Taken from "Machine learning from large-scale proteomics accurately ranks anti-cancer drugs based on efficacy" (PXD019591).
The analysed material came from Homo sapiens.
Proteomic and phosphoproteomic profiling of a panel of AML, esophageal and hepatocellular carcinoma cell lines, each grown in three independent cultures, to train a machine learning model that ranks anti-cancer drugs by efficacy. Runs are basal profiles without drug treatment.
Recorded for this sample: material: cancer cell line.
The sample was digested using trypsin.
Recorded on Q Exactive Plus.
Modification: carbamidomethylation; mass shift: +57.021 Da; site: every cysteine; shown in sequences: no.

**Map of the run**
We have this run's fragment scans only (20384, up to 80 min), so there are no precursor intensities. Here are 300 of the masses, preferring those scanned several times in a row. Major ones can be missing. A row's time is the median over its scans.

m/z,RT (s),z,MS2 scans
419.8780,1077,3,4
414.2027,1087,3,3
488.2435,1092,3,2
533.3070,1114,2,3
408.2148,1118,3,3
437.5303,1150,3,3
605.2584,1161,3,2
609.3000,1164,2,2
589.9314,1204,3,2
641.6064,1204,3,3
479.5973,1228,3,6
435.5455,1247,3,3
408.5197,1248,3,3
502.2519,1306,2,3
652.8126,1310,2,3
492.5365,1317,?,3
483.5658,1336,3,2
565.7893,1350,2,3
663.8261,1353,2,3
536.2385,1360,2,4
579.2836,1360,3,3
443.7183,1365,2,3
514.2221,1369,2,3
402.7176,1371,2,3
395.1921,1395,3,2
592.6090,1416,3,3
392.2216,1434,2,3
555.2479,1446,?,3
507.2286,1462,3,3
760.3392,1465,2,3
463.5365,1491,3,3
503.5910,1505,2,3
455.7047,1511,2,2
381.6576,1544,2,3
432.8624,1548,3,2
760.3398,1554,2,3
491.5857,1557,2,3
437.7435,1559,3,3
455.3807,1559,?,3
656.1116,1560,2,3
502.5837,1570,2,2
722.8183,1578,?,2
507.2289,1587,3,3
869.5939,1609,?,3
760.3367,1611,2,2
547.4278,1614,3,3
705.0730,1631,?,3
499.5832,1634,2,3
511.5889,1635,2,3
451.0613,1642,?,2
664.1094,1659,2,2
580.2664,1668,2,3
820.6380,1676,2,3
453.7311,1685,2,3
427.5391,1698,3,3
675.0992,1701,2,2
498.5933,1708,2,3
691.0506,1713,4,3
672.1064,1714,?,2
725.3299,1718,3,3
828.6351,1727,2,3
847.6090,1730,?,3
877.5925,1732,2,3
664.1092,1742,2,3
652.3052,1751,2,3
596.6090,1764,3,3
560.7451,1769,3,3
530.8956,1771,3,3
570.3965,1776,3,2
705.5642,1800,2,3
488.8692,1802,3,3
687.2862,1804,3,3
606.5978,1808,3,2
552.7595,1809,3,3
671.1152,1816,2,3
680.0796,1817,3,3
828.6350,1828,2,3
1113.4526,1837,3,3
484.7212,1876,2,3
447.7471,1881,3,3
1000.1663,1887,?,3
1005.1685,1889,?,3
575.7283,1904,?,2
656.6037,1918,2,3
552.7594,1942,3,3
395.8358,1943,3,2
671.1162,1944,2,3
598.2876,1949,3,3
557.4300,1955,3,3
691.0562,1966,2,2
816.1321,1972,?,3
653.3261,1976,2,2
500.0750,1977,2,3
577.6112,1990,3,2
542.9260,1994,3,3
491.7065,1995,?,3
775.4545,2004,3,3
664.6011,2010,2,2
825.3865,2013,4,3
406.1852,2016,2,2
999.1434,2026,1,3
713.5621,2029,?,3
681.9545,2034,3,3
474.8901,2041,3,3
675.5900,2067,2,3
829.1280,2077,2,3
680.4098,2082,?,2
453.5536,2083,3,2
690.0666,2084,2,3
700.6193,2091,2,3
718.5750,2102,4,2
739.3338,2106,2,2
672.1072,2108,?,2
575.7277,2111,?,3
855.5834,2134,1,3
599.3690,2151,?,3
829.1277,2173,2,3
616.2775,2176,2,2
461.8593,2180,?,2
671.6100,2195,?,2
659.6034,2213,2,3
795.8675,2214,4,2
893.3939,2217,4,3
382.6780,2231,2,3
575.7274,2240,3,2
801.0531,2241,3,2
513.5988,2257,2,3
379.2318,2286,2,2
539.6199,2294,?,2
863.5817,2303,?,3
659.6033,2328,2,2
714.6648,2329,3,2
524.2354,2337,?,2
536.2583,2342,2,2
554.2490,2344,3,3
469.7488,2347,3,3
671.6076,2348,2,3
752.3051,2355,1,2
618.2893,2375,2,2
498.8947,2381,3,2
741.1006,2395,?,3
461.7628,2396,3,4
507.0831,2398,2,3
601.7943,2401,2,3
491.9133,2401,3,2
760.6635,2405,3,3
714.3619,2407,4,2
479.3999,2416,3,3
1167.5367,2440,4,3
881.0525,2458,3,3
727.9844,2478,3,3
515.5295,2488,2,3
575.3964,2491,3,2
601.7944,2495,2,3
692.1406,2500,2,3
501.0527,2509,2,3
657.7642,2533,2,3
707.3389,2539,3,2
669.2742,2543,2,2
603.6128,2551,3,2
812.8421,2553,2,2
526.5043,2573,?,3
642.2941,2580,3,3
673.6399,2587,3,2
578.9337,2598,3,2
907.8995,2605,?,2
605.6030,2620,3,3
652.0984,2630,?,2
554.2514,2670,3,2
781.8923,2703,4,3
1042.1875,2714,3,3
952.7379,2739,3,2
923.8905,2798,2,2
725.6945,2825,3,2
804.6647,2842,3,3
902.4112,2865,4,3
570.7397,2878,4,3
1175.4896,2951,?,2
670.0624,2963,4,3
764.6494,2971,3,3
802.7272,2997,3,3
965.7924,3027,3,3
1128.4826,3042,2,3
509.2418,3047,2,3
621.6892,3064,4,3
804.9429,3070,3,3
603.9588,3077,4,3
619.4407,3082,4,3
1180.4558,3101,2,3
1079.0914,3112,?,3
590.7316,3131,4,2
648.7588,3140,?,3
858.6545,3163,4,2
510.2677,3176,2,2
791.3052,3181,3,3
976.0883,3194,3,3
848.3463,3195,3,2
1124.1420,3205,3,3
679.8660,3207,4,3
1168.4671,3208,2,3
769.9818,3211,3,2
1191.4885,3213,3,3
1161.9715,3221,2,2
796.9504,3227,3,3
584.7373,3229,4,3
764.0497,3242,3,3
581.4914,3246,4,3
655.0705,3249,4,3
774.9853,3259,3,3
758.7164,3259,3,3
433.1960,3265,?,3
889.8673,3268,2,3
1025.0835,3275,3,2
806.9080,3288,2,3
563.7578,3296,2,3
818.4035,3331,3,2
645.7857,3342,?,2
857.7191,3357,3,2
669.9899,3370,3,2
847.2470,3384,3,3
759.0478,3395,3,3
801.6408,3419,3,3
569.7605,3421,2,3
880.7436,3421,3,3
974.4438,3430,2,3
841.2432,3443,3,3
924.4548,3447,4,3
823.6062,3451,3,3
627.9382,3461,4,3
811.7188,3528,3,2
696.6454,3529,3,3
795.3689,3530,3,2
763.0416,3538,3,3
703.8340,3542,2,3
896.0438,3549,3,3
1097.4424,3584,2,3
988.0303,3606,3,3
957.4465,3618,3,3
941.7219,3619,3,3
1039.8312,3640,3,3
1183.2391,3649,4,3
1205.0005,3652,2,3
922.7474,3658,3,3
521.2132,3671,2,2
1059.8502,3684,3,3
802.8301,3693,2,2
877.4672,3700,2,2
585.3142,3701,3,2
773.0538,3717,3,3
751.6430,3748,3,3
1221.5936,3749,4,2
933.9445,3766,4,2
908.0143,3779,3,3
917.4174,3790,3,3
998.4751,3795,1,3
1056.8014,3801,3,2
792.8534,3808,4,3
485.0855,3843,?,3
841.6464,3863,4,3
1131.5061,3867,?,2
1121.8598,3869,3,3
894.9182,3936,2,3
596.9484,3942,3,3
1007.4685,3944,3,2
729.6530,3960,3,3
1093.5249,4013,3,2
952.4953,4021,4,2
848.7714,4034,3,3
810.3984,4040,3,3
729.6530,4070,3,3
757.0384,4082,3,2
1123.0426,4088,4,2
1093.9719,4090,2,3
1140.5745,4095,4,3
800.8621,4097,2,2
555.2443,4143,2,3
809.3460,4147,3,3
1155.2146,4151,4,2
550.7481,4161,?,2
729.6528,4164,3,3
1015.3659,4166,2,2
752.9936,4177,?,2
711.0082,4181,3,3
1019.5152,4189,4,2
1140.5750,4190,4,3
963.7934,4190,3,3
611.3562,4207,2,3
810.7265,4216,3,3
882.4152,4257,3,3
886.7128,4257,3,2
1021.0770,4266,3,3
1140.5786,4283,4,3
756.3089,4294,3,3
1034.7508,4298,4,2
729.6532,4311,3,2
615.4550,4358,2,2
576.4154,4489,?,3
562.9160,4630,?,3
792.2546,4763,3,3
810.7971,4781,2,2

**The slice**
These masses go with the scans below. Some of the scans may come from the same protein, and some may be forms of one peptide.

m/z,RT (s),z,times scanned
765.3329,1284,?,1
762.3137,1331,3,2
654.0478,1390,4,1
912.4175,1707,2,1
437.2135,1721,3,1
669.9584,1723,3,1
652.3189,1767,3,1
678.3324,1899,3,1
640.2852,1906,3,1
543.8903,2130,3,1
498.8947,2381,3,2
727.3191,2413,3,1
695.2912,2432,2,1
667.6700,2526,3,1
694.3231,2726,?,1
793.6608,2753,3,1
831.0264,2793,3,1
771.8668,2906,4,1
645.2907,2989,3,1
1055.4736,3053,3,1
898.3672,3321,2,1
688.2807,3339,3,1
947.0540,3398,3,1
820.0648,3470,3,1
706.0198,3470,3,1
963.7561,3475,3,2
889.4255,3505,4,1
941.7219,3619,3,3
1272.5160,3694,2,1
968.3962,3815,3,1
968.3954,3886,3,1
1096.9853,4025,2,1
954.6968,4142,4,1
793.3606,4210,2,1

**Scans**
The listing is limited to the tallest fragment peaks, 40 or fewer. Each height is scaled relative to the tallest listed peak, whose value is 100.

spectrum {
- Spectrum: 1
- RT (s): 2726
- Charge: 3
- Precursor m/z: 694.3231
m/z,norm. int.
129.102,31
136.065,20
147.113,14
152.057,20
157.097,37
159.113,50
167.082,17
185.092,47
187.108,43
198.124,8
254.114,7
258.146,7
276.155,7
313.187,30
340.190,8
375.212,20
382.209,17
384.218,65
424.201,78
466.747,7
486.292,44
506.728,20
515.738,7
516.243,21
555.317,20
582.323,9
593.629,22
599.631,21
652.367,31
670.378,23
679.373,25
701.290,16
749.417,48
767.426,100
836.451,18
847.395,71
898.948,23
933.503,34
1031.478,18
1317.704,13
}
Sequence: VSPSKS(+79.97)PSLSPSPPS(+79.97)PLEK
Estimated confidence: 0.60
Close rivals: VSPS(+79.97)KSPSLSPSPPS(+79.97)PLEK - 0.15; VSPSKSPS(+79.97)LSPSPPS(+79.97)PLEK - 0.10; VSPSKSPSLS(+79.97)PSPPS(+79.97)PLEK - 0.10
The fragments leave the site open.
From: Microtubule-associated protein 1B (MAP1B, P46821)
Peak assignments (top candidate):
  129.102 y1-H2O
  147.113 y1
  157.097 internal-SP-CO
  159.113 a2
  167.082 internal-SP-H2O
  185.092 internal-SP
  187.108 b2
  258.146 y2-H2O
  276.155 y2
  313.187 internal-PSK
  375.212 y7-H3PO4^2+
  424.201 y7^2+
  486.292 y4
  516.243 y9^2+
  555.317 y5-H3PO4
  652.367 y6-H3PO4
  701.290 internal-PPS(+79.97)PLE
  749.417 y7-H3PO4
  836.451 y8-H3PO4
  847.395 y7
  898.948 y17-H3PO4^2+
  933.503 y9-H3PO4
  1031.478 y9
  1317.704 y13-H3PO4

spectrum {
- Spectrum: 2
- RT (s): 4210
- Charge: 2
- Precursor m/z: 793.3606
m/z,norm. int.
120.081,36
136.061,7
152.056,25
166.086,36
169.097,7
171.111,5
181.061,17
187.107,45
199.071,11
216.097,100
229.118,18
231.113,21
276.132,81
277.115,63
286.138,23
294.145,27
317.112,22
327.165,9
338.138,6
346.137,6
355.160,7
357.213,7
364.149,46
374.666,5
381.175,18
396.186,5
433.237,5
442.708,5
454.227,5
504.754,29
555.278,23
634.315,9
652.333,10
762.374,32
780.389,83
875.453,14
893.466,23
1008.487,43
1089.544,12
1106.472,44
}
Sequence: LGDVS(+79.97)PTQIDVSQF
Estimated confidence: 0.90
Close rivals: LGDVSPT(+79.97)QIDVSQF - 0.10
The fragments leave the site open.
From: Microtubule-associated protein 1B (MAP1B, P46821)
Peak assignments (top candidate):
  120.081 F immonium
  166.086 y1
  169.097 internal-VS-H2O
  171.111 b2
  187.107 internal-VS
  216.097 internal-SQ
  229.118 internal-ID
  276.132 y2-H2O
  277.115 y2-NH3
  286.138 b3
  294.145 y2
  327.165 internal-PTQ
  364.149 y3-NH3
  381.175 y3
  454.227 b5-H3PO4
  555.278 internal-PTQID
  652.333 b7-H3PO4
  780.389 b8-H3PO4
  893.466 b9-H3PO4
  1008.487 b10-H3PO4
  1106.472 b10

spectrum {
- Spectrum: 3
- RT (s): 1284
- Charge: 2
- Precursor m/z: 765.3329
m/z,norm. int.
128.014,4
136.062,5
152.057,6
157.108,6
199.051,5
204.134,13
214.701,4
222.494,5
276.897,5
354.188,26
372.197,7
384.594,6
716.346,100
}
Sequence: GRAS(+79.97)PGGVSTSSSDGK
Estimated confidence: 0.20
Close rivals: GRASPGGVSTSSS(+79.97)DGK - 0.10; GRASPGGVSTSS(+79.97)SDGK - 0.10; GRASPGGVSTS(+79.97)SSDGK - 0.10
The fragments leave the site open.
From: Atrophin-1 (ATN1, P54259), if the peptide is right
Peak assignments (top candidate):
  204.134 y2
  354.188 b4-H3PO4
  716.346 prec-H3PO4^2+

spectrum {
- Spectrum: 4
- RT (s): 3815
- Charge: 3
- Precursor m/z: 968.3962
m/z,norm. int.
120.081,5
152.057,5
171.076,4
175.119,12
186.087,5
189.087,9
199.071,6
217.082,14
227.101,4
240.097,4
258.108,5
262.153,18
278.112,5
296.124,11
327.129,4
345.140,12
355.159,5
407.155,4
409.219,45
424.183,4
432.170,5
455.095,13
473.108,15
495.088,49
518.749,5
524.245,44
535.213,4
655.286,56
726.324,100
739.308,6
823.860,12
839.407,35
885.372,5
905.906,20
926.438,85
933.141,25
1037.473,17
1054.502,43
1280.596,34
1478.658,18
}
Sequence: SEQSSM(+15.99)SIEFGQES(+79.97)PEQSLAMDFSR
Estimated confidence: 0.95
From: Microtubule-associated protein 1B (MAP1B, P46821)
Peak assignments:
  120.081 F immonium
  175.119 y1
  186.087 internal-GQ
  189.087 a2
  199.071 b2-H2O
  217.082 b2
  227.101 internal-PE
  240.097 internal-EQ-H2O
  258.108 internal-EQ
  262.153 y2
  327.129 b3-H2O
  345.140 b3
  355.159 internal-PEQ
  409.219 y3
  432.170 b4
  518.749 y9-H2O^2+
  524.245 y4
  655.286 y5
  726.324 y6
  839.407 y7
  905.906 y16-H3PO4^2+
  926.438 y8
  1037.473 y9-NH3
  1054.502 y9
  1280.596 y11
  1478.658 y13-H3PO4

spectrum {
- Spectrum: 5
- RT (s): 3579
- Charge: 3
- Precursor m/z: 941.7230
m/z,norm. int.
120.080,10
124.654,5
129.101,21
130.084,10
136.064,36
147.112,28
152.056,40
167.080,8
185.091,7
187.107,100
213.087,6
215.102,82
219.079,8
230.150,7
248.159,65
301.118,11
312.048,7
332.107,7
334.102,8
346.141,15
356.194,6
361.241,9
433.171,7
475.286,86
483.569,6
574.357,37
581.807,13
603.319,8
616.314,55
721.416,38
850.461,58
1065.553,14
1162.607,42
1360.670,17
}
Sequence: DVMSDETNNEETES(+79.97)PSQEFVNITK
Estimated confidence: 0.90
From: Microtubule-associated protein 1B (MAP1B, P46821)
Peak assignments:
  120.080 F immonium
  129.101 y1-H2O
  130.084 y1-NH3
  147.112 y1
  167.080 internal-PS-H2O
  185.091 internal-PS
  187.107 a2
  215.102 b2
  219.079 internal-MS
  230.150 y2-H2O
  248.159 y2
  332.107 internal-SDE
  346.141 b3
  361.241 y3
  433.171 b4
  475.286 y4
  574.357 y5
  581.807 y10^2+
  616.314 y11-H3PO4^2+
  721.416 y6
  850.461 y7
  1065.553 y9
  1162.607 y10
  1360.670 y12-H3PO4

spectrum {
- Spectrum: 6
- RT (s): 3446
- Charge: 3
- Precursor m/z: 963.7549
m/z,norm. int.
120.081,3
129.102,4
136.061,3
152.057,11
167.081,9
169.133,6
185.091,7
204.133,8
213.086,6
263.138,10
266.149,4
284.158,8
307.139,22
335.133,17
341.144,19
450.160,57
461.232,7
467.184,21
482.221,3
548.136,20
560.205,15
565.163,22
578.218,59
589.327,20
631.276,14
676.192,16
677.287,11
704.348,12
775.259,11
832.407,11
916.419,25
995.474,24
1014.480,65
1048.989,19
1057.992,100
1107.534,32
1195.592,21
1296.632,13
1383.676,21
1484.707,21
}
Sequence: (-17.03)-QGS(+79.97)PDQVSPVSEMTSTSLYQDKQEGK
Estimated confidence: 0.99
From: Microtubule-associated protein 1B (MAP1B, P46821)
Peak assignments:
  129.102 y1-H2O
  167.081 internal-SP-H2O
  185.091 internal-SP
  204.133 y2
  213.086 internal-PD
  266.149 internal-VSP-H2O
  284.158 internal-VSP
  335.133 b4-H3PO4
  341.144 internal-PDQ
  450.160 b5-H3PO4
  461.232 y4
  548.136 b5
  578.218 b6-H3PO4
  589.327 y5
  676.192 b6
  677.287 b7-H3PO4
  704.348 y6
  775.259 b7
  832.407 y7
  916.419 y16^2+
  995.474 y8
  1014.480 y18^2+
  1048.989 y19-H2O^2+
  1057.992 y19^2+
  1107.534 y20^2+
  1195.592 y10
  1296.632 y11
  1383.676 y12
  1484.707 y13

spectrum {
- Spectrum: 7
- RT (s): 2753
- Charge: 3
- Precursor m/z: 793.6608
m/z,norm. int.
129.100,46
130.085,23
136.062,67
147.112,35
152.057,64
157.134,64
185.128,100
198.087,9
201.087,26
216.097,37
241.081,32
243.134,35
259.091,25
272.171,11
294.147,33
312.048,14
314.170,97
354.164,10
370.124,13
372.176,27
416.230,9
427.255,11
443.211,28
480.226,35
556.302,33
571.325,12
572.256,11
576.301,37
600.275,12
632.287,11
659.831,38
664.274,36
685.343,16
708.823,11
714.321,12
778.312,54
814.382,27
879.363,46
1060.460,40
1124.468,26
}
Sequence: IAELEEEQSQGSTTNS(+79.97)DWM(+15.99)K
Estimated confidence: 0.99
From: Microtubule-associated protein 1B (MAP1B, P46821)
Peak assignments:
  129.100 y1-H2O
  130.085 y1-NH3
  147.112 y1
  157.134 a2
  185.128 b2
  198.087 internal-QS-H2O
  201.087 internal-AE
  216.097 internal-QS
  241.081 internal-EE-H2O
  243.134 internal-EL
  259.091 internal-EE
  294.147 y2
  314.170 b3
  354.164 internal-ELE-H2O
  372.176 internal-ELE
  416.230 y3-CH4SO
  427.255 b4
  443.211 internal-AELE
  480.226 y3
  556.302 b5
  664.274 y5-H3PO4
  685.343 b6
  778.312 y6-H3PO4
  814.382 b7
  879.363 y7-H3PO4
  1124.468 y10-H3PO4

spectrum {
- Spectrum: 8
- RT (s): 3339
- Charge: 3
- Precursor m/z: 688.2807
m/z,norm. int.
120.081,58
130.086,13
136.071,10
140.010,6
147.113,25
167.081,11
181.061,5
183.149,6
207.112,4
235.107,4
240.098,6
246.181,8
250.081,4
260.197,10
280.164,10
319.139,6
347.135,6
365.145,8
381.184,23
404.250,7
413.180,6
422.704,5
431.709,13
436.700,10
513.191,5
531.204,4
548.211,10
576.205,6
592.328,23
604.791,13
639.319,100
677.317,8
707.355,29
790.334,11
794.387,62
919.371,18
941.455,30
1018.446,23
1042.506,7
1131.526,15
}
Sequence: ESS(+79.97)PLYS(+79.97)PTFSDSTSAVK
Estimated confidence: 0.75
Close rivals: ES(+79.97)SPLYS(+79.97)PTFSDSTSAVK - 0.20
The fragments leave the site open.
From: Microtubule-associated protein 1B (MAP1B, P46821)
Peak assignments (top candidate):
  120.081 F immonium
  130.086 y1-NH3
  147.113 y1
  207.112 internal-FS-CO
  235.107 internal-FS
  246.181 y2
  404.250 y4
  576.205 b5-H2O
  592.328 y6
  604.791 y12-H3PO4^2+
  707.355 y7
  794.387 y8
  941.455 y9
  1042.506 y10

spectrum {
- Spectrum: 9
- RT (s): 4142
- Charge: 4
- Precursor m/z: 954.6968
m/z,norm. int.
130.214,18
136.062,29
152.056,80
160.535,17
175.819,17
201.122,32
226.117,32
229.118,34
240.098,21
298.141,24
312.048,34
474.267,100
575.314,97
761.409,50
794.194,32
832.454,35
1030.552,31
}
Sequence: DISAQEGASPASLMAMGTTSPQLSLSSS(+79.97)PTASVTPTTR
Estimated confidence: 0.15
Close rivals: DISAQEGAS(+79.97)PASLMAMGTTSPQLSLSSSPTASVTPTTR - 0.15; DISAQEGASPASLMAMGTTS(+79.97)PQLSLSSSPTASVTPTTR - 0.05; DIS(+79.97)AQEGASPASLMAMGTTSPQLSLSSSPTASVTPTTR - 0.05
The fragments leave the site open.
From: Cytospin-A (SPECC1L, Q69YQ0), if the peptide is right
Peak assignments (top candidate):
  201.122 a2
  226.117 internal-PQ
  229.118 b2
  298.141 b3-H2O
  474.267 y4
  575.314 y5
  761.409 y7
  832.454 y8
  1030.552 y10

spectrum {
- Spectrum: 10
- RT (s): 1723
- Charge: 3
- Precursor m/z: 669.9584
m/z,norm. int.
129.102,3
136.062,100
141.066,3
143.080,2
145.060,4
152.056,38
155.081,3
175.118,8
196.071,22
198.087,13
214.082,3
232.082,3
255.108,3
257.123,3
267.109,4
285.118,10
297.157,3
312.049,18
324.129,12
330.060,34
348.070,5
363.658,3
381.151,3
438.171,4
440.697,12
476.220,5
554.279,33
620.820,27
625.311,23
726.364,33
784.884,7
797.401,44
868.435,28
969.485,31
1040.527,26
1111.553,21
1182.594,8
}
Sequence: GSS(+79.97)AGGGGSGAAAATAATAGGQHR
Estimated confidence: 0.85
Close rivals: GS(+79.97)SAGGGGSGAAAATAATAGGQHR - 0.05; GSSAGGGGS(+79.97)GAAAATAATAGGQHR - 0.05
The fragments leave the site open.
From: Interferon-related developmental regulator 1 (IFRD1, O00458)
Peak assignments (top candidate):
  143.080 internal-AA
  145.060 b2
  175.118 y1
  214.082 b3-H3PO4
  285.118 b4-H3PO4
  554.279 y5
  625.311 y6
  726.364 y7
  784.884 y19^2+
  797.401 y8
  868.435 y9
  969.485 y10
  1040.527 y11
  1111.553 y12
  1182.594 y13

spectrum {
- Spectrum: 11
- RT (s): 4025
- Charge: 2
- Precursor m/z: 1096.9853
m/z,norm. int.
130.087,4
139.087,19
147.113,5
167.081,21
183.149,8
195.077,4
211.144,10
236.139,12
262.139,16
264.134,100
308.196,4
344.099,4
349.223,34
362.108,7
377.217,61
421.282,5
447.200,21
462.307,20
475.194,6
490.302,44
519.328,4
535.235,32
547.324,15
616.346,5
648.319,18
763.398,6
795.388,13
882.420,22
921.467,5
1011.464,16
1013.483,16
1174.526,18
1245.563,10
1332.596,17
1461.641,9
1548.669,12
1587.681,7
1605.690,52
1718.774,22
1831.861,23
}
Sequence: S(+79.97)PPLIGSESAYESFLSADDK
Estimated confidence: 0.99
From: Microtubule-associated protein 1B (MAP1B, P46821)
Peak assignments:
  130.087 y1-NH3
  147.113 y1
  167.081 b2-H3PO4
  183.149 internal-PL-CO
  211.144 internal-PL
  262.139 y2
  264.134 b3-H3PO4
  308.196 internal-PPL
  344.099 b3-H2O
  362.108 b3
  377.217 b4-H3PO4
  421.282 internal-PPLI
  447.200 a4
  475.194 b4
  490.302 b5-H3PO4
  535.235 y5
  547.324 b6-H3PO4
  648.319 y6
  763.398 b8-H3PO4
  795.388 y7
  882.420 y8
  921.467 b10-H3PO4
  1011.464 y9
  1013.483 y19^2+
  1174.526 y10
  1245.563 y11
  1332.596 y12
  1461.641 y13
  1548.669 y14
  1587.681 y15-H2O
  1605.690 y15
  1718.774 y16
  1831.861 y17

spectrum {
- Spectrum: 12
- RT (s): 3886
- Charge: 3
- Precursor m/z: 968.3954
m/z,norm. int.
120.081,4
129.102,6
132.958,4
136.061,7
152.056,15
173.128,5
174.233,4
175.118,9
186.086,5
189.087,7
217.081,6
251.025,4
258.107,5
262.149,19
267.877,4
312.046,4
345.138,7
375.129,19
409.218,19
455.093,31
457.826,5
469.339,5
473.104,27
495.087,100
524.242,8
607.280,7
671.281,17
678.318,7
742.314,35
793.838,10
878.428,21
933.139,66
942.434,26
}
The same precursor as scan 4. A modification may sit on another residue here, which would move the fragments between the two sites. The peaks in common include scan 4's b2, b3, y1, y2, y3 and y4.
Sequence: SEQSSMSIEFGQES(+79.97)PEQSLAM(+15.99)DFSR
Estimated confidence: 0.55
Close rivals: SEQS(+79.97)SMSIEFGQESPEQSLAM(+15.99)DFSR - 0.10; SEQSS(+79.97)MSIEFGQESPEQSLAM(+15.99)DFSR - 0.10; SEQSSMS(+79.97)IEFGQESPEQSLAM(+15.99)DFSR - 0.10
The fragments leave the site open.
From: Microtubule-associated protein 1B (MAP1B, P46821)
Peak assignments (top candidate):
  120.081 F immonium
  175.118 y1
  189.087 a2
  217.081 b2
  262.149 y2
  345.138 b3
  409.218 y3
  524.242 y4
  607.280 y5-CH4SO
  671.281 y5
  678.318 y6-CH4SO
  742.314 y6
  878.428 y8-CH4SO
  942.434 y8

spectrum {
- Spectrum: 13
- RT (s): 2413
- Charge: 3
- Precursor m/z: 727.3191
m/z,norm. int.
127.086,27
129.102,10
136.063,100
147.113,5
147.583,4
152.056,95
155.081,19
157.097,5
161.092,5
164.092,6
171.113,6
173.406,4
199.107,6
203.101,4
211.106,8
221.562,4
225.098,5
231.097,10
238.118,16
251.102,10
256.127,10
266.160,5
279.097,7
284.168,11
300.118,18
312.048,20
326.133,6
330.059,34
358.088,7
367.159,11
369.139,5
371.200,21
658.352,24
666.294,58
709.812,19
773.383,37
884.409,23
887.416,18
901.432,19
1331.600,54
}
Sequence: GPTEVDYSPSDMQDSSLSHK
Estimated confidence: 0.99
From: Microtubule-associated protein 1B (MAP1B, P46821)
Peak assignments:
  127.086 a2
  129.102 y1-H2O
  147.113 y1
  155.081 b2
  171.113 internal-PT-CO
  199.107 internal-PT
  203.101 internal-TE-CO
  225.098 internal-SH
  231.097 internal-TE
  238.118 b3-H2O
  251.102 internal-YS
  256.127 b3
  266.160 y2-H2O
  279.097 internal-DY
  284.168 y2
  300.118 internal-PSD
  367.159 b4-H2O
  371.200 y3
  658.352 y6
  666.294 y12^2+
  709.812 y13^2+
  773.383 y7
  884.409 y8-NH3
  901.432 y8
  1331.600 y12

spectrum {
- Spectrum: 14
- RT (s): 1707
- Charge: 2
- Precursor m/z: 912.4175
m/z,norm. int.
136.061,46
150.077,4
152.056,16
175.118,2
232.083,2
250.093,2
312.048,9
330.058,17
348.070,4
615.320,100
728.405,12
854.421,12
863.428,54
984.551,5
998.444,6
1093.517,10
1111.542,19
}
Sequence: ATEGQGS(+79.97)EQKIPGATNR
Estimated confidence: 0.60
Close rivals: AT(+79.97)EGQGSEQKIPGATNR - 0.30
The fragments leave the site open.
From: Antithrombin-III (SERPINC1, P41361, Bos taurus), a common contaminant
Peak assignments (top candidate):
  175.118 y1
  615.320 y6
  728.405 y7
  863.428 prec-H3PO4^2+
  984.551 y9
  998.444 b10-H3PO4
  1111.542 b11-H3PO4

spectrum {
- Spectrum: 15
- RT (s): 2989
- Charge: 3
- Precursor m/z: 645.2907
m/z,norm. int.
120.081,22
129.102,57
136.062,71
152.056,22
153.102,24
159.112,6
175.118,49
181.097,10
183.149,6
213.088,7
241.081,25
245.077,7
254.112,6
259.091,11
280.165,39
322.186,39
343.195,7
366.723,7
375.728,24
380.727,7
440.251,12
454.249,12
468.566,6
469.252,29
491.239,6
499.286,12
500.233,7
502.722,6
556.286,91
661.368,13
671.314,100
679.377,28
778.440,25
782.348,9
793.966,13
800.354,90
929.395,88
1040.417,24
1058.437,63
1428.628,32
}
Sequence: T(+79.97)PVKPSSVEEEDSFFR
Estimated confidence: 0.99
From: AF4/FMR2 family member 4 (AFF4, Q9UHB7)
Peak assignments:
  120.081 F immonium
  175.118 y1
  181.097 b2-H3PO4
  241.081 internal-EE-H2O
  245.077 internal-ED
  259.091 internal-EE
  280.165 b3-H3PO4
  322.186 y2
  454.249 b9-H3PO4^2+
  469.252 y3
  500.233 internal-PSSVE
  556.286 y4
  671.314 y5
  679.377 b7-H3PO4
  778.440 b8-H3PO4
  782.348 y6-H2O
  800.354 y6
  929.395 y7
  1040.417 y8-H2O
  1058.437 y8
  1428.628 y12

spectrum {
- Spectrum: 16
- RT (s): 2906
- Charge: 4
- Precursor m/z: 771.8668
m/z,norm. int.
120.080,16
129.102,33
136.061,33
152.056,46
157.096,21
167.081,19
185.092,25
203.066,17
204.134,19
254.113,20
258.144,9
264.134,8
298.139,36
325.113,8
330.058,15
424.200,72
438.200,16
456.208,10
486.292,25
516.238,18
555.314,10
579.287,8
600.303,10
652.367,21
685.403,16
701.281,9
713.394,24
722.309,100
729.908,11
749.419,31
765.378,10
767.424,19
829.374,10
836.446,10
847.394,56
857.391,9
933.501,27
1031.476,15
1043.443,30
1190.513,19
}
Sequence: DSISAVSSEKVS(+79.97)PSKSPSLSPSPPS(+79.97)PLEK
Estimated confidence: 0.30
Close rivals: DSISAVSSEKVSPSKS(+79.97)PSLSPSPPS(+79.97)PLEK - 0.15; DSISAVSSEKVSPSKSPSLS(+79.97)PSPPS(+79.97)PLEK - 0.10; DSISAVS(+79.97)SEKVSPSKSPSLSPSPPS(+79.97)PLEK - 0.10
The fragments leave the site open.
From: Microtubule-associated protein 1B (MAP1B, P46821), if the peptide is right
Peak assignments (top candidate):
  129.102 y1-H2O
  157.096 internal-PS-CO
  167.081 internal-PS-H2O
  185.092 internal-PS
  203.066 b2
  258.144 y2-H2O
  298.139 b3-H2O
  424.200 y7^2+
  456.208 b5-H2O
  486.292 y4
  516.238 y9^2+
  555.314 y5-H3PO4
  652.367 y6-H3PO4
  749.419 y7-H3PO4
  829.374 y7-H2O
  836.446 y8-H3PO4
  847.394 y7
  933.501 y9-H3PO4
  1031.476 y9

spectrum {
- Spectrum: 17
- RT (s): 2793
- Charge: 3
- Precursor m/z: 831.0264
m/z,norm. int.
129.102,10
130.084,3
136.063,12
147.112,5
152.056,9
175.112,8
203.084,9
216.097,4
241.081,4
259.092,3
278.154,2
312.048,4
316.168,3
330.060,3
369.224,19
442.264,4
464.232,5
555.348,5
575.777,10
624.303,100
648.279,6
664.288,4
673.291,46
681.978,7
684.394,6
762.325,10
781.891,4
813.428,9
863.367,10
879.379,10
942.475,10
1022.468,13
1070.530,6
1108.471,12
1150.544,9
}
Sequence: KIAELEEEQSQGSTTNS(+79.97)DWMK
Estimated confidence: 0.95
From: Microtubule-associated protein 1B (MAP1B, P46821)
Peak assignments:
  129.102 y1-H2O
  130.084 y1-NH3
  147.112 y1
  278.154 y2
  442.264 b4
  464.232 y3
  555.348 b5
  648.279 y5-H3PO4
  684.394 b6
  762.325 y6-H3PO4
  813.428 b7
  863.367 y7-H3PO4
  942.475 b8
  1070.530 b9
  1108.471 y10-H3PO4

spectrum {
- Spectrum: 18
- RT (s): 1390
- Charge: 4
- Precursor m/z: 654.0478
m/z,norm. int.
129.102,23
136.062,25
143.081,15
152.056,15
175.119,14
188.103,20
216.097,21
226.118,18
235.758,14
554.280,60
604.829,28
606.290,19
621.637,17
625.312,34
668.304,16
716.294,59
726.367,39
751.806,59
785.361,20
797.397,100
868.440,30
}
Sequence: NTPHRGSSAGGGGS(+79.97)GAAAATAATAGGQHR
Estimated confidence: 0.30
Close rivals: NTPHRGSS(+79.97)AGGGGSGAAAATAATAGGQHR - 0.25; NTPHRGS(+79.97)SAGGGGSGAAAATAATAGGQHR - 0.25; NT(+79.97)PHRGSSAGGGGSGAAAATAATAGGQHR - 0.05
The fragments leave the site open.
From: Interferon-related developmental regulator 1 (IFRD1, O00458)
Peak assignments (top candidate):
  143.081 internal-AA
  175.119 y1
  188.103 a2
  216.097 b2
  554.280 y5
  625.312 y6
  716.294 b16^2+
  726.367 y7
  751.806 b17^2+
  797.397 y8
  868.440 y9

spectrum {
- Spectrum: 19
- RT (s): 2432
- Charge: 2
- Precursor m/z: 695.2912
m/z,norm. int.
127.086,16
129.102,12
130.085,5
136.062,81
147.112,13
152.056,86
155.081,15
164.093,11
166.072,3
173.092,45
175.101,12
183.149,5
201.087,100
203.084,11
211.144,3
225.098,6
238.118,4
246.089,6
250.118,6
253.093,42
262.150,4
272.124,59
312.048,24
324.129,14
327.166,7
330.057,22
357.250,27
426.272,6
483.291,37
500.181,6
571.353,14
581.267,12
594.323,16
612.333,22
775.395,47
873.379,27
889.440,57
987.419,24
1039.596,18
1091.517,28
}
Sequence: AEAMNYEGS(+79.97)PIK
Estimated confidence: 0.99
From: Nucleophosmin (NPM1, P06748)
Peak assignments:
  129.102 y1-H2O
  130.085 y1-NH3
  147.112 y1
  173.092 a2
  183.149 internal-PI-CO
  201.087 b2
  203.084 internal-AM
  211.144 internal-PI
  246.089 internal-MN
  272.124 b3
  357.250 y3
  426.272 y4-H3PO4
  483.291 y5-H3PO4
  500.181 b5-NH3
  581.267 y5
  612.333 y6-H3PO4
  775.395 y7-H3PO4
  873.379 y7
  889.440 y8-H3PO4
  987.419 y8
  1091.517 y10-H3PO4

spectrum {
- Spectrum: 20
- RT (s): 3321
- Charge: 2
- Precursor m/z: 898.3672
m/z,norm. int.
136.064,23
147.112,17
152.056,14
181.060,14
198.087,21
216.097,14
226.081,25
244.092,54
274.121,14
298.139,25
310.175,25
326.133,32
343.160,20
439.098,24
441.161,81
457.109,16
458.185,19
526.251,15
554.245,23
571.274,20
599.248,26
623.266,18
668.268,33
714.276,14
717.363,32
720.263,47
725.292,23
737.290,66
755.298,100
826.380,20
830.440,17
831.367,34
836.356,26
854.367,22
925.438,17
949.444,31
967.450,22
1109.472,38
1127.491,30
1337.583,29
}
Sequence: QDVDLCLVSS(+79.97)CEYK
Estimated confidence: 0.95
Close rivals: QDVDLCLVS(+79.97)SCEYK - 0.05
The fragments leave the site open.
From: Microtubule-associated protein 1B (MAP1B, P46821)
Peak assignments (top candidate):
  147.112 y1
  216.097 a2
  226.081 b2-H2O
  244.092 b2
  274.121 internal-LC
  310.175 y2
  326.133 b3-NH3
  343.160 b3
  441.161 b4-NH3
  458.185 b4
  554.245 b5-NH3
  571.274 b5
  599.248 y4
  668.268 y5-H3PO4
  714.276 b6-NH3
  755.298 y6-H3PO4
  826.380 b7-H2O
  854.367 y7-H3PO4
  925.438 b8-H2O
  967.450 y8-H3PO4
  1127.491 y9-H3PO4

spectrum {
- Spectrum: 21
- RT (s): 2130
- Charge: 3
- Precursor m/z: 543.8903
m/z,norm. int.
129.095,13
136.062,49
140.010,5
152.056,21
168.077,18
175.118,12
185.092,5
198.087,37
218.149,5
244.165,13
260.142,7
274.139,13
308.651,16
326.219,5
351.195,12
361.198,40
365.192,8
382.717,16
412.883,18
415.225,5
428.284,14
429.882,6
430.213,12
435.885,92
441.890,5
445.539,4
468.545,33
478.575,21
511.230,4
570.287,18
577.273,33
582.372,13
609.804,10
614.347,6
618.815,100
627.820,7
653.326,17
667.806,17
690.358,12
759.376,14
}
Sequence: GAS(+79.97)PSRHS(+79.97)ISEWR
Estimated confidence: 0.90
Close rivals: GAS(+79.97)PS(+79.97)RHSISEWR - 0.10
The fragments leave the site open.
From: Membrane-associated phosphatidylinositol transfer protein 2 (PITPNM2, Q9BZ72)
Peak assignments (top candidate):
  175.118 y1
  198.087 b3-H3PO4
  361.198 y2
  445.539 y10^3+
  511.230 prec-H3PO4^3+
  570.287 y9-H3PO4^2+
  577.273 y4
  618.815 y10-H3PO4^2+
  667.806 y10^2+
  690.358 y5
  759.376 y6-H3PO4

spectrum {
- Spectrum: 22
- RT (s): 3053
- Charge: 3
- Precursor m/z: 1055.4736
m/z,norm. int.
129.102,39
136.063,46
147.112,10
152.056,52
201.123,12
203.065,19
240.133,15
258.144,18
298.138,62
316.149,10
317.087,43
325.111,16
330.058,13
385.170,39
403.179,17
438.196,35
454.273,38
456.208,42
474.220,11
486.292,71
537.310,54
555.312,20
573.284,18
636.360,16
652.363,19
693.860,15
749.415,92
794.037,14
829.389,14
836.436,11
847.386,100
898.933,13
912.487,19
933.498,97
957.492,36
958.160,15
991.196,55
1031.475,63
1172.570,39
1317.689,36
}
Sequence: DSISAVS(+79.97)SEKVSPSKS(+79.97)PSLSPSPPS(+79.97)PLEK
Estimated confidence: 0.35
Close rivals: DSISAVSS(+79.97)EKVSPSKS(+79.97)PSLSPSPPS(+79.97)PLEK - 0.30; DSISAVS(+79.97)SEKVSPS(+79.97)KSPSLSPSPPS(+79.97)PLEK - 0.05; DSISAVS(+79.97)SEKVSPSKSPSLS(+79.97)PSPPS(+79.97)PLEK - 0.05
The fragments leave the site open.
From: Microtubule-associated protein 1B (MAP1B, P46821), if the peptide is right
Peak assignments (top candidate):
  129.102 y1-H2O
  147.112 y1
  201.123 internal-SI
  203.065 b2
  258.144 y2-H2O
  298.138 b3-H2O
  316.149 b3
  385.170 b4-H2O
  403.179 b4
  456.208 b5-H2O
  474.220 b5
  486.292 y4
  555.312 y5-H3PO4
  573.284 b6
  652.363 y6-H3PO4
  749.415 y7-H3PO4
  829.389 y7-H2O
  847.386 y7
  898.933 y17-H3PO4^2+
  933.498 y9-H3PO4
  1031.475 y9
  1172.570 b12-H3PO4
  1317.689 y13-H3PO4

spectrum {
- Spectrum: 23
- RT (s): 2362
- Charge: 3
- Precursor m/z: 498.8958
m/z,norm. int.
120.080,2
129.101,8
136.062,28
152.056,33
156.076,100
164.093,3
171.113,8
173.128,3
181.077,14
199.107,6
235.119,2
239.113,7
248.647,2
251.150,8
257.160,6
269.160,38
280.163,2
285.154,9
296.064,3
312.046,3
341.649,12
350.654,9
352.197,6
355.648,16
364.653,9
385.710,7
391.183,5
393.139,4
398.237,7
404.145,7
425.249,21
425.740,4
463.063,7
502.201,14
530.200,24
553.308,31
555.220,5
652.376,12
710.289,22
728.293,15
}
Sequence: QS(+79.97)PDHPTVGAGVLH
Estimated confidence: 0.99
From: Microtubule-associated protein 1B (MAP1B, P46821)
Peak assignments:
  156.076 y1
  171.113 internal-PT-CO
  199.107 internal-PT
  235.119 internal-HP
  248.647 y5^2+
  251.150 y2-H2O
  269.160 y2
  285.154 internal-VGAG
  296.064 b2
  425.249 y4
  425.740 y9^2+
  553.308 y6
  555.220 b11-H2O^2+
  652.376 y7

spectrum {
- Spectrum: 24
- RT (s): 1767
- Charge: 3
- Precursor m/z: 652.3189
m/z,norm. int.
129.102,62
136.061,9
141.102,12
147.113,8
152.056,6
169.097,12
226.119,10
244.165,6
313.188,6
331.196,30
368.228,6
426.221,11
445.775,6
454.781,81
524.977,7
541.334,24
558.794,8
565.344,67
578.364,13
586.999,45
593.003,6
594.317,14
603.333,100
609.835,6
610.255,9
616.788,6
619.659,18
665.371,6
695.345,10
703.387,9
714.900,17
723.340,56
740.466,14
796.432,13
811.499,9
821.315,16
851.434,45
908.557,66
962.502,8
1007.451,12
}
Sequence: ADS(+79.97)RES(+79.97)LKPAAKPLPSK
Estimated confidence: 0.90
From: Microtubule-associated protein 1B (MAP1B, P46821)
Peak assignments:
  129.102 y1-H2O
  147.113 y1
  313.188 y3-H2O
  331.196 y3
  368.228 internal-KPAA
  445.775 y9-H2O^2+
  454.781 y9^2+
  541.334 y5
  578.364 internal-PAAKPL
  619.659 prec-H3PO4^3+
  740.466 y7
  811.499 y8
  821.315 b7-H3PO4
  908.557 y9

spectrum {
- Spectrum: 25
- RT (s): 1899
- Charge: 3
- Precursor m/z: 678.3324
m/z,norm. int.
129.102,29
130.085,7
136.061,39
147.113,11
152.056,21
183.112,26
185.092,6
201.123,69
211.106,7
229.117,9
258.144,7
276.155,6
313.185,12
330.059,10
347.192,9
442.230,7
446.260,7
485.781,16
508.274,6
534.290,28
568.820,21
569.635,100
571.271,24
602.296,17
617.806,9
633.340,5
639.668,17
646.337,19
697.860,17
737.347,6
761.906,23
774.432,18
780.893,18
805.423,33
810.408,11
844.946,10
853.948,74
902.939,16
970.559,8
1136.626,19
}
Sequence: EVPSKEEPS(+79.97)PVKAEVAEK
Estimated confidence: 0.99
From: Microtubule-associated protein 1B (MAP1B, P46821)
Peak assignments:
  129.102 y1-H2O
  130.085 y1-NH3
  147.113 y1
  185.092 internal-PS
  201.123 a2
  211.106 b2-H2O
  229.117 b2
  258.144 y2-H2O
  276.155 y2
  313.185 internal-PSK
  347.192 y3
  442.230 internal-PSKE
  446.260 y4
  485.781 y9^2+
  568.820 y11-H3PO4^2+
  571.271 internal-PSKEE
  602.296 y16^3+
  617.806 y11^2+
  633.340 y12-H3PO4^2+
  646.337 y6
  697.860 y13-H3PO4^2+
  761.906 y14-H3PO4^2+
  774.432 y7
  805.423 y15-H3PO4^2+
  853.948 y16-H3PO4^2+
  902.939 y16^2+
  970.559 y9
  1136.626 y11-H3PO4

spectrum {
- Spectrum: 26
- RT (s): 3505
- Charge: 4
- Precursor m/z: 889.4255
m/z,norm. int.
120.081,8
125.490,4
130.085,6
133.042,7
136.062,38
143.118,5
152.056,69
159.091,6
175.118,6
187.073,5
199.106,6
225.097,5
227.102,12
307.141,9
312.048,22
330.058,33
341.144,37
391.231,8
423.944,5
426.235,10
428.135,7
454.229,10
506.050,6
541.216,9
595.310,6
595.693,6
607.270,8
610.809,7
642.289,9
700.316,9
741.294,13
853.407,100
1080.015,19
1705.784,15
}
Sequence: (+43.01)-SHCIAEVEKDAIPENLPPLTADFAEDKDVCK
Estimated confidence: 0.30
From: Albumin (ALB, P02769, Bos taurus), a common contaminant, if the peptide is right
Peak assignments:
  120.081 F immonium
  130.085 y1-NH3
  133.042 C(cam) immonium
  307.141 y2
  341.144 internal-PEN
  428.135 b3
  454.229 internal-IPEN
  541.216 b4
  642.289 b11^2+
  741.294 b6
  853.407 y15^2+
  1080.015 y19^2+
  1705.784 y15

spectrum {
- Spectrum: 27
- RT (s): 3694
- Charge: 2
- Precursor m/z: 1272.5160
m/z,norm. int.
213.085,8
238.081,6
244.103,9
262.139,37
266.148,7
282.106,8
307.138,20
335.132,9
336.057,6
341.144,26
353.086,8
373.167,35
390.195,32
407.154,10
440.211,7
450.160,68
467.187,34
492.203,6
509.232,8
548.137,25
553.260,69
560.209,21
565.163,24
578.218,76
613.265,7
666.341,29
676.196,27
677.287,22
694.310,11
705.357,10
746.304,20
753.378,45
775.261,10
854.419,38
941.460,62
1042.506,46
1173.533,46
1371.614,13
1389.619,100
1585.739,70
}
Sequence: QGS(+79.97)PDQVS(+79.97)PVSEMTSTSLYQDK
Estimated confidence: 0.99
From: Microtubule-associated protein 1B (MAP1B, P46821)
Peak assignments:
  213.085 internal-PD
  262.139 y2
  336.057 b3-NH3
  341.144 internal-PDQ
  353.086 b3
  373.167 y3-NH3
  390.195 y3
  407.154 internal-YQD
  440.211 internal-PDQV
  467.187 b5-H3PO4
  548.137 b5-NH3
  553.260 y4
  565.163 b5
  666.341 y5
  676.196 b6-NH3
  694.310 b7-H3PO4
  753.378 y6
  775.261 b7-NH3
  854.419 y7
  941.460 y8
  1042.506 y9
  1173.533 y10
  1371.614 y12-H2O
  1389.619 y12
  1585.739 y14

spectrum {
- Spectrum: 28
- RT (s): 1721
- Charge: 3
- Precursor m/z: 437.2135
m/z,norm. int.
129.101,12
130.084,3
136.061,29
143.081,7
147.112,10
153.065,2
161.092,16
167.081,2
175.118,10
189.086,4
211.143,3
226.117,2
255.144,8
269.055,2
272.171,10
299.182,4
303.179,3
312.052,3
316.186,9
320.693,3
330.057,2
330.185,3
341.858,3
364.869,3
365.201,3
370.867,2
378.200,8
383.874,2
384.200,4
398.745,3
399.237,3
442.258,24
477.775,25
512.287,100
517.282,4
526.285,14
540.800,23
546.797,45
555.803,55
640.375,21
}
Sequence: TSS(+79.97)ASRPASLPR
Estimated confidence: 0.99
From: Cytospin-A (SPECC1L, Q69YQ0)
Peak assignments:
  161.092 a2
  175.118 y1
  189.086 b2
  211.143 internal-LP
  255.144 y2-NH3
  272.171 y2
  320.693 y6^2+
  398.745 y7^2+
  442.258 y8^2+
  477.775 y9^2+
  512.287 y10-H3PO4^2+
  555.803 y11-H3PO4^2+
  640.375 y6

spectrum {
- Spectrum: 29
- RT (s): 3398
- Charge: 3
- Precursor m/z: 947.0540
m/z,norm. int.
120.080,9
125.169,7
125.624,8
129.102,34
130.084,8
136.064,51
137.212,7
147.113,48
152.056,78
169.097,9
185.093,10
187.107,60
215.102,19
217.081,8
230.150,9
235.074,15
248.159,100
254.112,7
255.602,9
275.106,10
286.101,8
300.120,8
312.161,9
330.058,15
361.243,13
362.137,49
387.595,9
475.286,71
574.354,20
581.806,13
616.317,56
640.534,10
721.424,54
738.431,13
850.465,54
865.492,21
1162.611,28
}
Compared with scan 5, the neutral mass is about 15.99 Da heavier. Recurring here: that scan's y2, y3, y4, y5, y6, y7, y10 and y10^2+. Moved by the same mass: that scan's b3 to 362.137.
Sequence: DVM(+15.99)SDETNNEETES(+79.97)PSQEFVNITK
Estimated confidence: 0.80
From: Microtubule-associated protein 1B (MAP1B, P46821), if the peptide is right
Peak assignments:
  120.080 F immonium
  129.102 y1-H2O
  130.084 y1-NH3
  147.113 y1
  185.093 internal-PS
  187.107 a2
  215.102 b2
  230.150 y2-H2O
  235.074 internal-M(+15.99)S
  248.159 y2
  361.243 y3
  362.137 b3
  475.286 y4
  574.354 y5
  581.806 y10^2+
  616.317 y11-H3PO4^2+
  721.424 y6
  850.465 y7
  1162.611 y10

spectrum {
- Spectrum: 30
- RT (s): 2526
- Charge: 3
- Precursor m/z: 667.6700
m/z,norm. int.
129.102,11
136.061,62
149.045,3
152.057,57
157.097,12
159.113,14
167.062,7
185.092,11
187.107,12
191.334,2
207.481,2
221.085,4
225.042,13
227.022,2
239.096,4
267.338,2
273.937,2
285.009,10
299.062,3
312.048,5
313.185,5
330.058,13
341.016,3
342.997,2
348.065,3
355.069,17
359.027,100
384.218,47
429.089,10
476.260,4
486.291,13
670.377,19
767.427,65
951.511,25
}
Sequence: VSPSKSPSLS(+79.97)PSPPSPLEK
Estimated confidence: 0.50
Close rivals: VSPSKS(+79.97)PSLSPSPPSPLEK - 0.20; VSPSKSPS(+79.97)LSPSPPSPLEK - 0.10; VSPS(+79.97)KSPSLSPSPPSPLEK - 0.05
The fragments leave the site open.
From: Microtubule-associated protein 1B (MAP1B, P46821)
Peak assignments (top candidate):
  129.102 y1-H2O
  159.113 a2
  187.107 b2
  313.185 internal-PSK
  384.218 y7^2+
  476.260 y9^2+
  486.291 y4
  670.377 y6
  767.427 y7
  951.511 y9

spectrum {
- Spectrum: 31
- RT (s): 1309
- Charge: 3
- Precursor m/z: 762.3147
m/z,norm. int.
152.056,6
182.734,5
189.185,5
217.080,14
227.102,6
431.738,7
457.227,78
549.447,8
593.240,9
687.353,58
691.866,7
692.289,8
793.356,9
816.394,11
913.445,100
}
Sequence: SESGEKNEGS(+79.97)ESAPEGQAQQR
Estimated confidence: 0.25
Close rivals: SES(+79.97)GEKNEGSESAPEGQAQQR - 0.20; SESGEKNEGSES(+79.97)APEGQAQQR - 0.15
The fragments leave the site open.
From: Y-box-binding protein 1 (YBX1, P67809), if the peptide is right
Peak assignments (top candidate):
  217.080 b2
  227.102 internal-PE
  457.227 y8^2+
  687.353 y6
  816.394 y7
  913.445 y8

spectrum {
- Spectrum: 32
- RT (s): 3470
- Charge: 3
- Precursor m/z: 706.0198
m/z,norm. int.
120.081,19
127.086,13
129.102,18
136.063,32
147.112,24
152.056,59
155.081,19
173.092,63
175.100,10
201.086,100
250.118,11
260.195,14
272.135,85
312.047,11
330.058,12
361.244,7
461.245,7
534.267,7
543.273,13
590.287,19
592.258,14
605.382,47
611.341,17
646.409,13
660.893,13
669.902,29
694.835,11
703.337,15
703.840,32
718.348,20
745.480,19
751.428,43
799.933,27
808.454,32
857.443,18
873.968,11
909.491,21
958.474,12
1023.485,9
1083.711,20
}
Compared with scan 19, the neutral mass is about 726.47 Da heavier. Shared peaks include scan 19's b2 and y1. Shifted by that mass: that scan's y3 to 1083.711 (y10 here).
Sequence: AEAMNYEGS(+79.97)PIKVTLATLK
Estimated confidence: 0.95
From: Nucleophosmin (NPM1, P06748)
Peak assignments:
  129.102 y1-H2O
  147.112 y1
  173.092 a2
  201.086 b2
  260.195 y2
  361.244 y3
  605.382 y12-H3PO4^2+
  646.409 y6
  669.902 y13-H3PO4^2+
  745.480 y7
  751.428 y14-H3PO4^2+
  808.454 y15-H3PO4^2+
  857.443 y15^2+
  873.968 y16-H3PO4^2+
  909.491 y17-H3PO4^2+
  958.474 y17^2+
  1083.711 y10

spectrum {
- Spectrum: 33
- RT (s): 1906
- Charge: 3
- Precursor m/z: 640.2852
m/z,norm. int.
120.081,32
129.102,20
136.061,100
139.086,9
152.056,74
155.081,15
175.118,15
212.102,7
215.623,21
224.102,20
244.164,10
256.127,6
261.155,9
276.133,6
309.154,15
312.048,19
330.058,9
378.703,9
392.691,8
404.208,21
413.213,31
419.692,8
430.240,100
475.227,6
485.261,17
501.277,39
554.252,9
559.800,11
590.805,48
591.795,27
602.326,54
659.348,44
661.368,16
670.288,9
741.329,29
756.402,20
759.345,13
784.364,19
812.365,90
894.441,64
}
Sequence: AAFQEHGAPSS(+79.97)PGTAPASR
Estimated confidence: 0.65
Close rivals: AAFQEHGAPS(+79.97)SPGTAPASR - 0.25
The fragments leave the site open.
From: Membrane-associated phosphatidylinositol transfer protein 2 (PITPNM2, Q9BZ72)
Peak assignments (top candidate):
  120.081 F immonium
  155.081 internal-PG
  175.118 y1
  215.623 y4^2+
  256.127 internal-APS
  276.133 internal-FQ
  378.703 y8^2+
  413.213 y4-NH3
  430.240 y4
  501.277 y5
  602.326 y6
  659.348 y7
  741.329 b7
  756.402 y8
  812.365 b8

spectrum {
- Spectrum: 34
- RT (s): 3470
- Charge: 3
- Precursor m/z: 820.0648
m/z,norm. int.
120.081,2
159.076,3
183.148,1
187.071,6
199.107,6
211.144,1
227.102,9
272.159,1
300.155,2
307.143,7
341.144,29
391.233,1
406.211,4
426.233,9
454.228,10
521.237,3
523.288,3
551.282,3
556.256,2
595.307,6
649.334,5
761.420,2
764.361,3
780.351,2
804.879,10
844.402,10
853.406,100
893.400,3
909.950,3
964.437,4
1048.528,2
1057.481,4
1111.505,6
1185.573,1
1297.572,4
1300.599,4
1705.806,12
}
Sequence: DAIPENLPPLTADFAEDKDVCK
Estimated confidence: 0.99
From: Albumin (ALB, P02769, Bos taurus), a common contaminant
Peak assignments:
  120.081 F immonium
  159.076 a2
  183.148 internal-IP-CO
  187.071 b2
  199.107 internal-PE-CO
  211.144 internal-IP
  227.102 internal-PE
  272.159 a3
  300.155 b3
  307.143 y2
  341.144 internal-PEN
  406.211 y3
  454.228 internal-IPEN
  521.237 y4
  551.282 internal-PENLP
  556.256 y9^2+
  595.307 internal-PPLTAD
  649.334 y5
  764.361 y6
  804.879 y14^2+
  844.402 y15-H2O^2+
  853.406 y15^2+
  893.400 y7
  909.950 y16^2+
  964.437 y8
  1111.505 y9
  1297.572 y11
  1705.806 y15

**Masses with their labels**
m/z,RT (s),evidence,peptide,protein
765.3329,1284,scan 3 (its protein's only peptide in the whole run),GRAS(+79.97)PGGVSTSSSDGK (only a guess),"ATN1, if the peptide is right (rests on one peptide)"
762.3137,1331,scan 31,SESGEKNEGS(+79.97)ESAPEGQAQQR (only a guess),"YBX1, if the peptide is right"
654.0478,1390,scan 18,NTPHRGSSAGGGGS(+79.97)GAAAATAATAGGQHR (site uncertain),IFRD1
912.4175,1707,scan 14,ATEGQGS(+79.97)EQKIPGATNR (site uncertain),"SERPINC1 of Bos taurus, a contaminant"
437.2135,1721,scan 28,TSS(+79.97)ASRPASLPR,SPECC1L
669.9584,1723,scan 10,GSS(+79.97)AGGGGSGAAAATAATAGGQHR (site uncertain),IFRD1
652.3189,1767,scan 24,ADS(+79.97)RES(+79.97)LKPAAKPLPSK,MAP1B
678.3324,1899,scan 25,EVPSKEEPS(+79.97)PVKAEVAEK,MAP1B
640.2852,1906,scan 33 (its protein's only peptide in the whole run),AAFQEHGAPSS(+79.97)PGTAPASR (site uncertain),PITPNM2 (rests on one peptide)
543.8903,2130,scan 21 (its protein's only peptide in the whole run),GAS(+79.97)PSRHS(+79.97)ISEWR (site uncertain),PITPNM2 (rests on one peptide)
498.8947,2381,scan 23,QS(+79.97)PDHPTVGAGVLH,MAP1B
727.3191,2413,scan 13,GPTEVDYSPSDMQDSSLSHK,MAP1B
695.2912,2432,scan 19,AEAMNYEGS(+79.97)PIK,NPM1
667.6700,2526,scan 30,VSPSKSPSLS(+79.97)PSPPSPLEK (site uncertain),MAP1B
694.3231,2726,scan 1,VSPSKS(+79.97)PSLSPSPPS(+79.97)PLEK (site uncertain),MAP1B
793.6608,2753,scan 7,IAELEEEQSQGSTTNS(+79.97)DWM(+15.99)K,MAP1B
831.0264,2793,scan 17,KIAELEEEQSQGSTTNS(+79.97)DWMK,MAP1B
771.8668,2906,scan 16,DSISAVSSEKVS(+79.97)PSKSPSLSPSPPS(+79.97)PLEK (only a guess),"MAP1B, if the peptide is right"
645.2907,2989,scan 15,T(+79.97)PVKPSSVEEEDSFFR,AFF4
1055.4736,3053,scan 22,DSISAVS(+79.97)SEKVSPSKS(+79.97)PSLSPSPPS(+79.97)PLEK (only a guess),"MAP1B, if the peptide is right"
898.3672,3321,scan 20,QDVDLCLVSS(+79.97)CEYK (site uncertain),MAP1B
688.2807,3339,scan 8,ESS(+79.97)PLYS(+79.97)PTFSDSTSAVK (site uncertain),MAP1B
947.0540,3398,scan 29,DVM(+15.99)SDETNNEETES(+79.97)PSQEFVNITK (uncertain),"MAP1B, if the peptide is right"
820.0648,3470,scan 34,DAIPENLPPLTADFAEDKDVCK,"ALB of Bos taurus, a contaminant"
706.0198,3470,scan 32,AEAMNYEGS(+79.97)PIKVTLATLK,NPM1
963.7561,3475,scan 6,(-17.03)-QGS(+79.97)PDQVSPVSEMTSTSLYQDKQEGK,MAP1B
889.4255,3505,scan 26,(+43.01)-SHCIAEVEKDAIPENLPPLTADFAEDKDVCK (only a guess),"ALB of Bos taurus, a contaminant, if the peptide is right"
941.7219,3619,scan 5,DVMSDETNNEETES(+79.97)PSQEFVNITK,MAP1B
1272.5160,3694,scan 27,QGS(+79.97)PDQVS(+79.97)PVSEMTSTSLYQDK,MAP1B
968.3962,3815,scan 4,SEQSSM(+15.99)SIEFGQES(+79.97)PEQSLAMDFSR,MAP1B
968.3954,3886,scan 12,SEQSSMSIEFGQES(+79.97)PEQSLAM(+15.99)DFSR (site uncertain),MAP1B
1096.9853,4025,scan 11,S(+79.97)PPLIGSESAYESFLSADDK,MAP1B
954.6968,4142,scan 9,DISAQEGASPASLMAMGTTSPQLSLSSS(+79.97)PTASVTPTTR (only a guess),"SPECC1L, if the peptide is right"
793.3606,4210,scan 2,LGDVS(+79.97)PTQIDVSQF (site uncertain),MAP1B

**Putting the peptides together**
- Scans 1, 2, 4, 5, 6, 7, 8, 11, 12, 13, 17, 20, 23, 24, 25, 27 and 30: 15 peptides of Microtubule-associated protein 1B (MAP1B, P46821). These scans cover residues 327-347, 539-555, 606-623, 1141-1164, 1251-1269, 1400-1419, 1436-1461, 1497-1510, 1640-1678, 1683-1702, 1791-1808 and 2078-2091 of its 2468 residues. Scans 16, 22 and 29 may belong here too.
- Scans 10 and 18: 2 peptides of Interferon-related developmental regulator 1 (IFRD1, O00458). These scans cover residues 8-36 of its 451 residues.
- Scans 19 and 32: 2 peptides of Nucleophosmin (NPM1, P06748). These scans cover residues 62-80 of its 294 residues.
- Scans 21 and 33: 2 peptides of Membrane-associated phosphatidylinositol transfer protein 2 (PITPNM2, Q9BZ72). These scans cover residues 317-329 and 810-828 of its 1349 residues.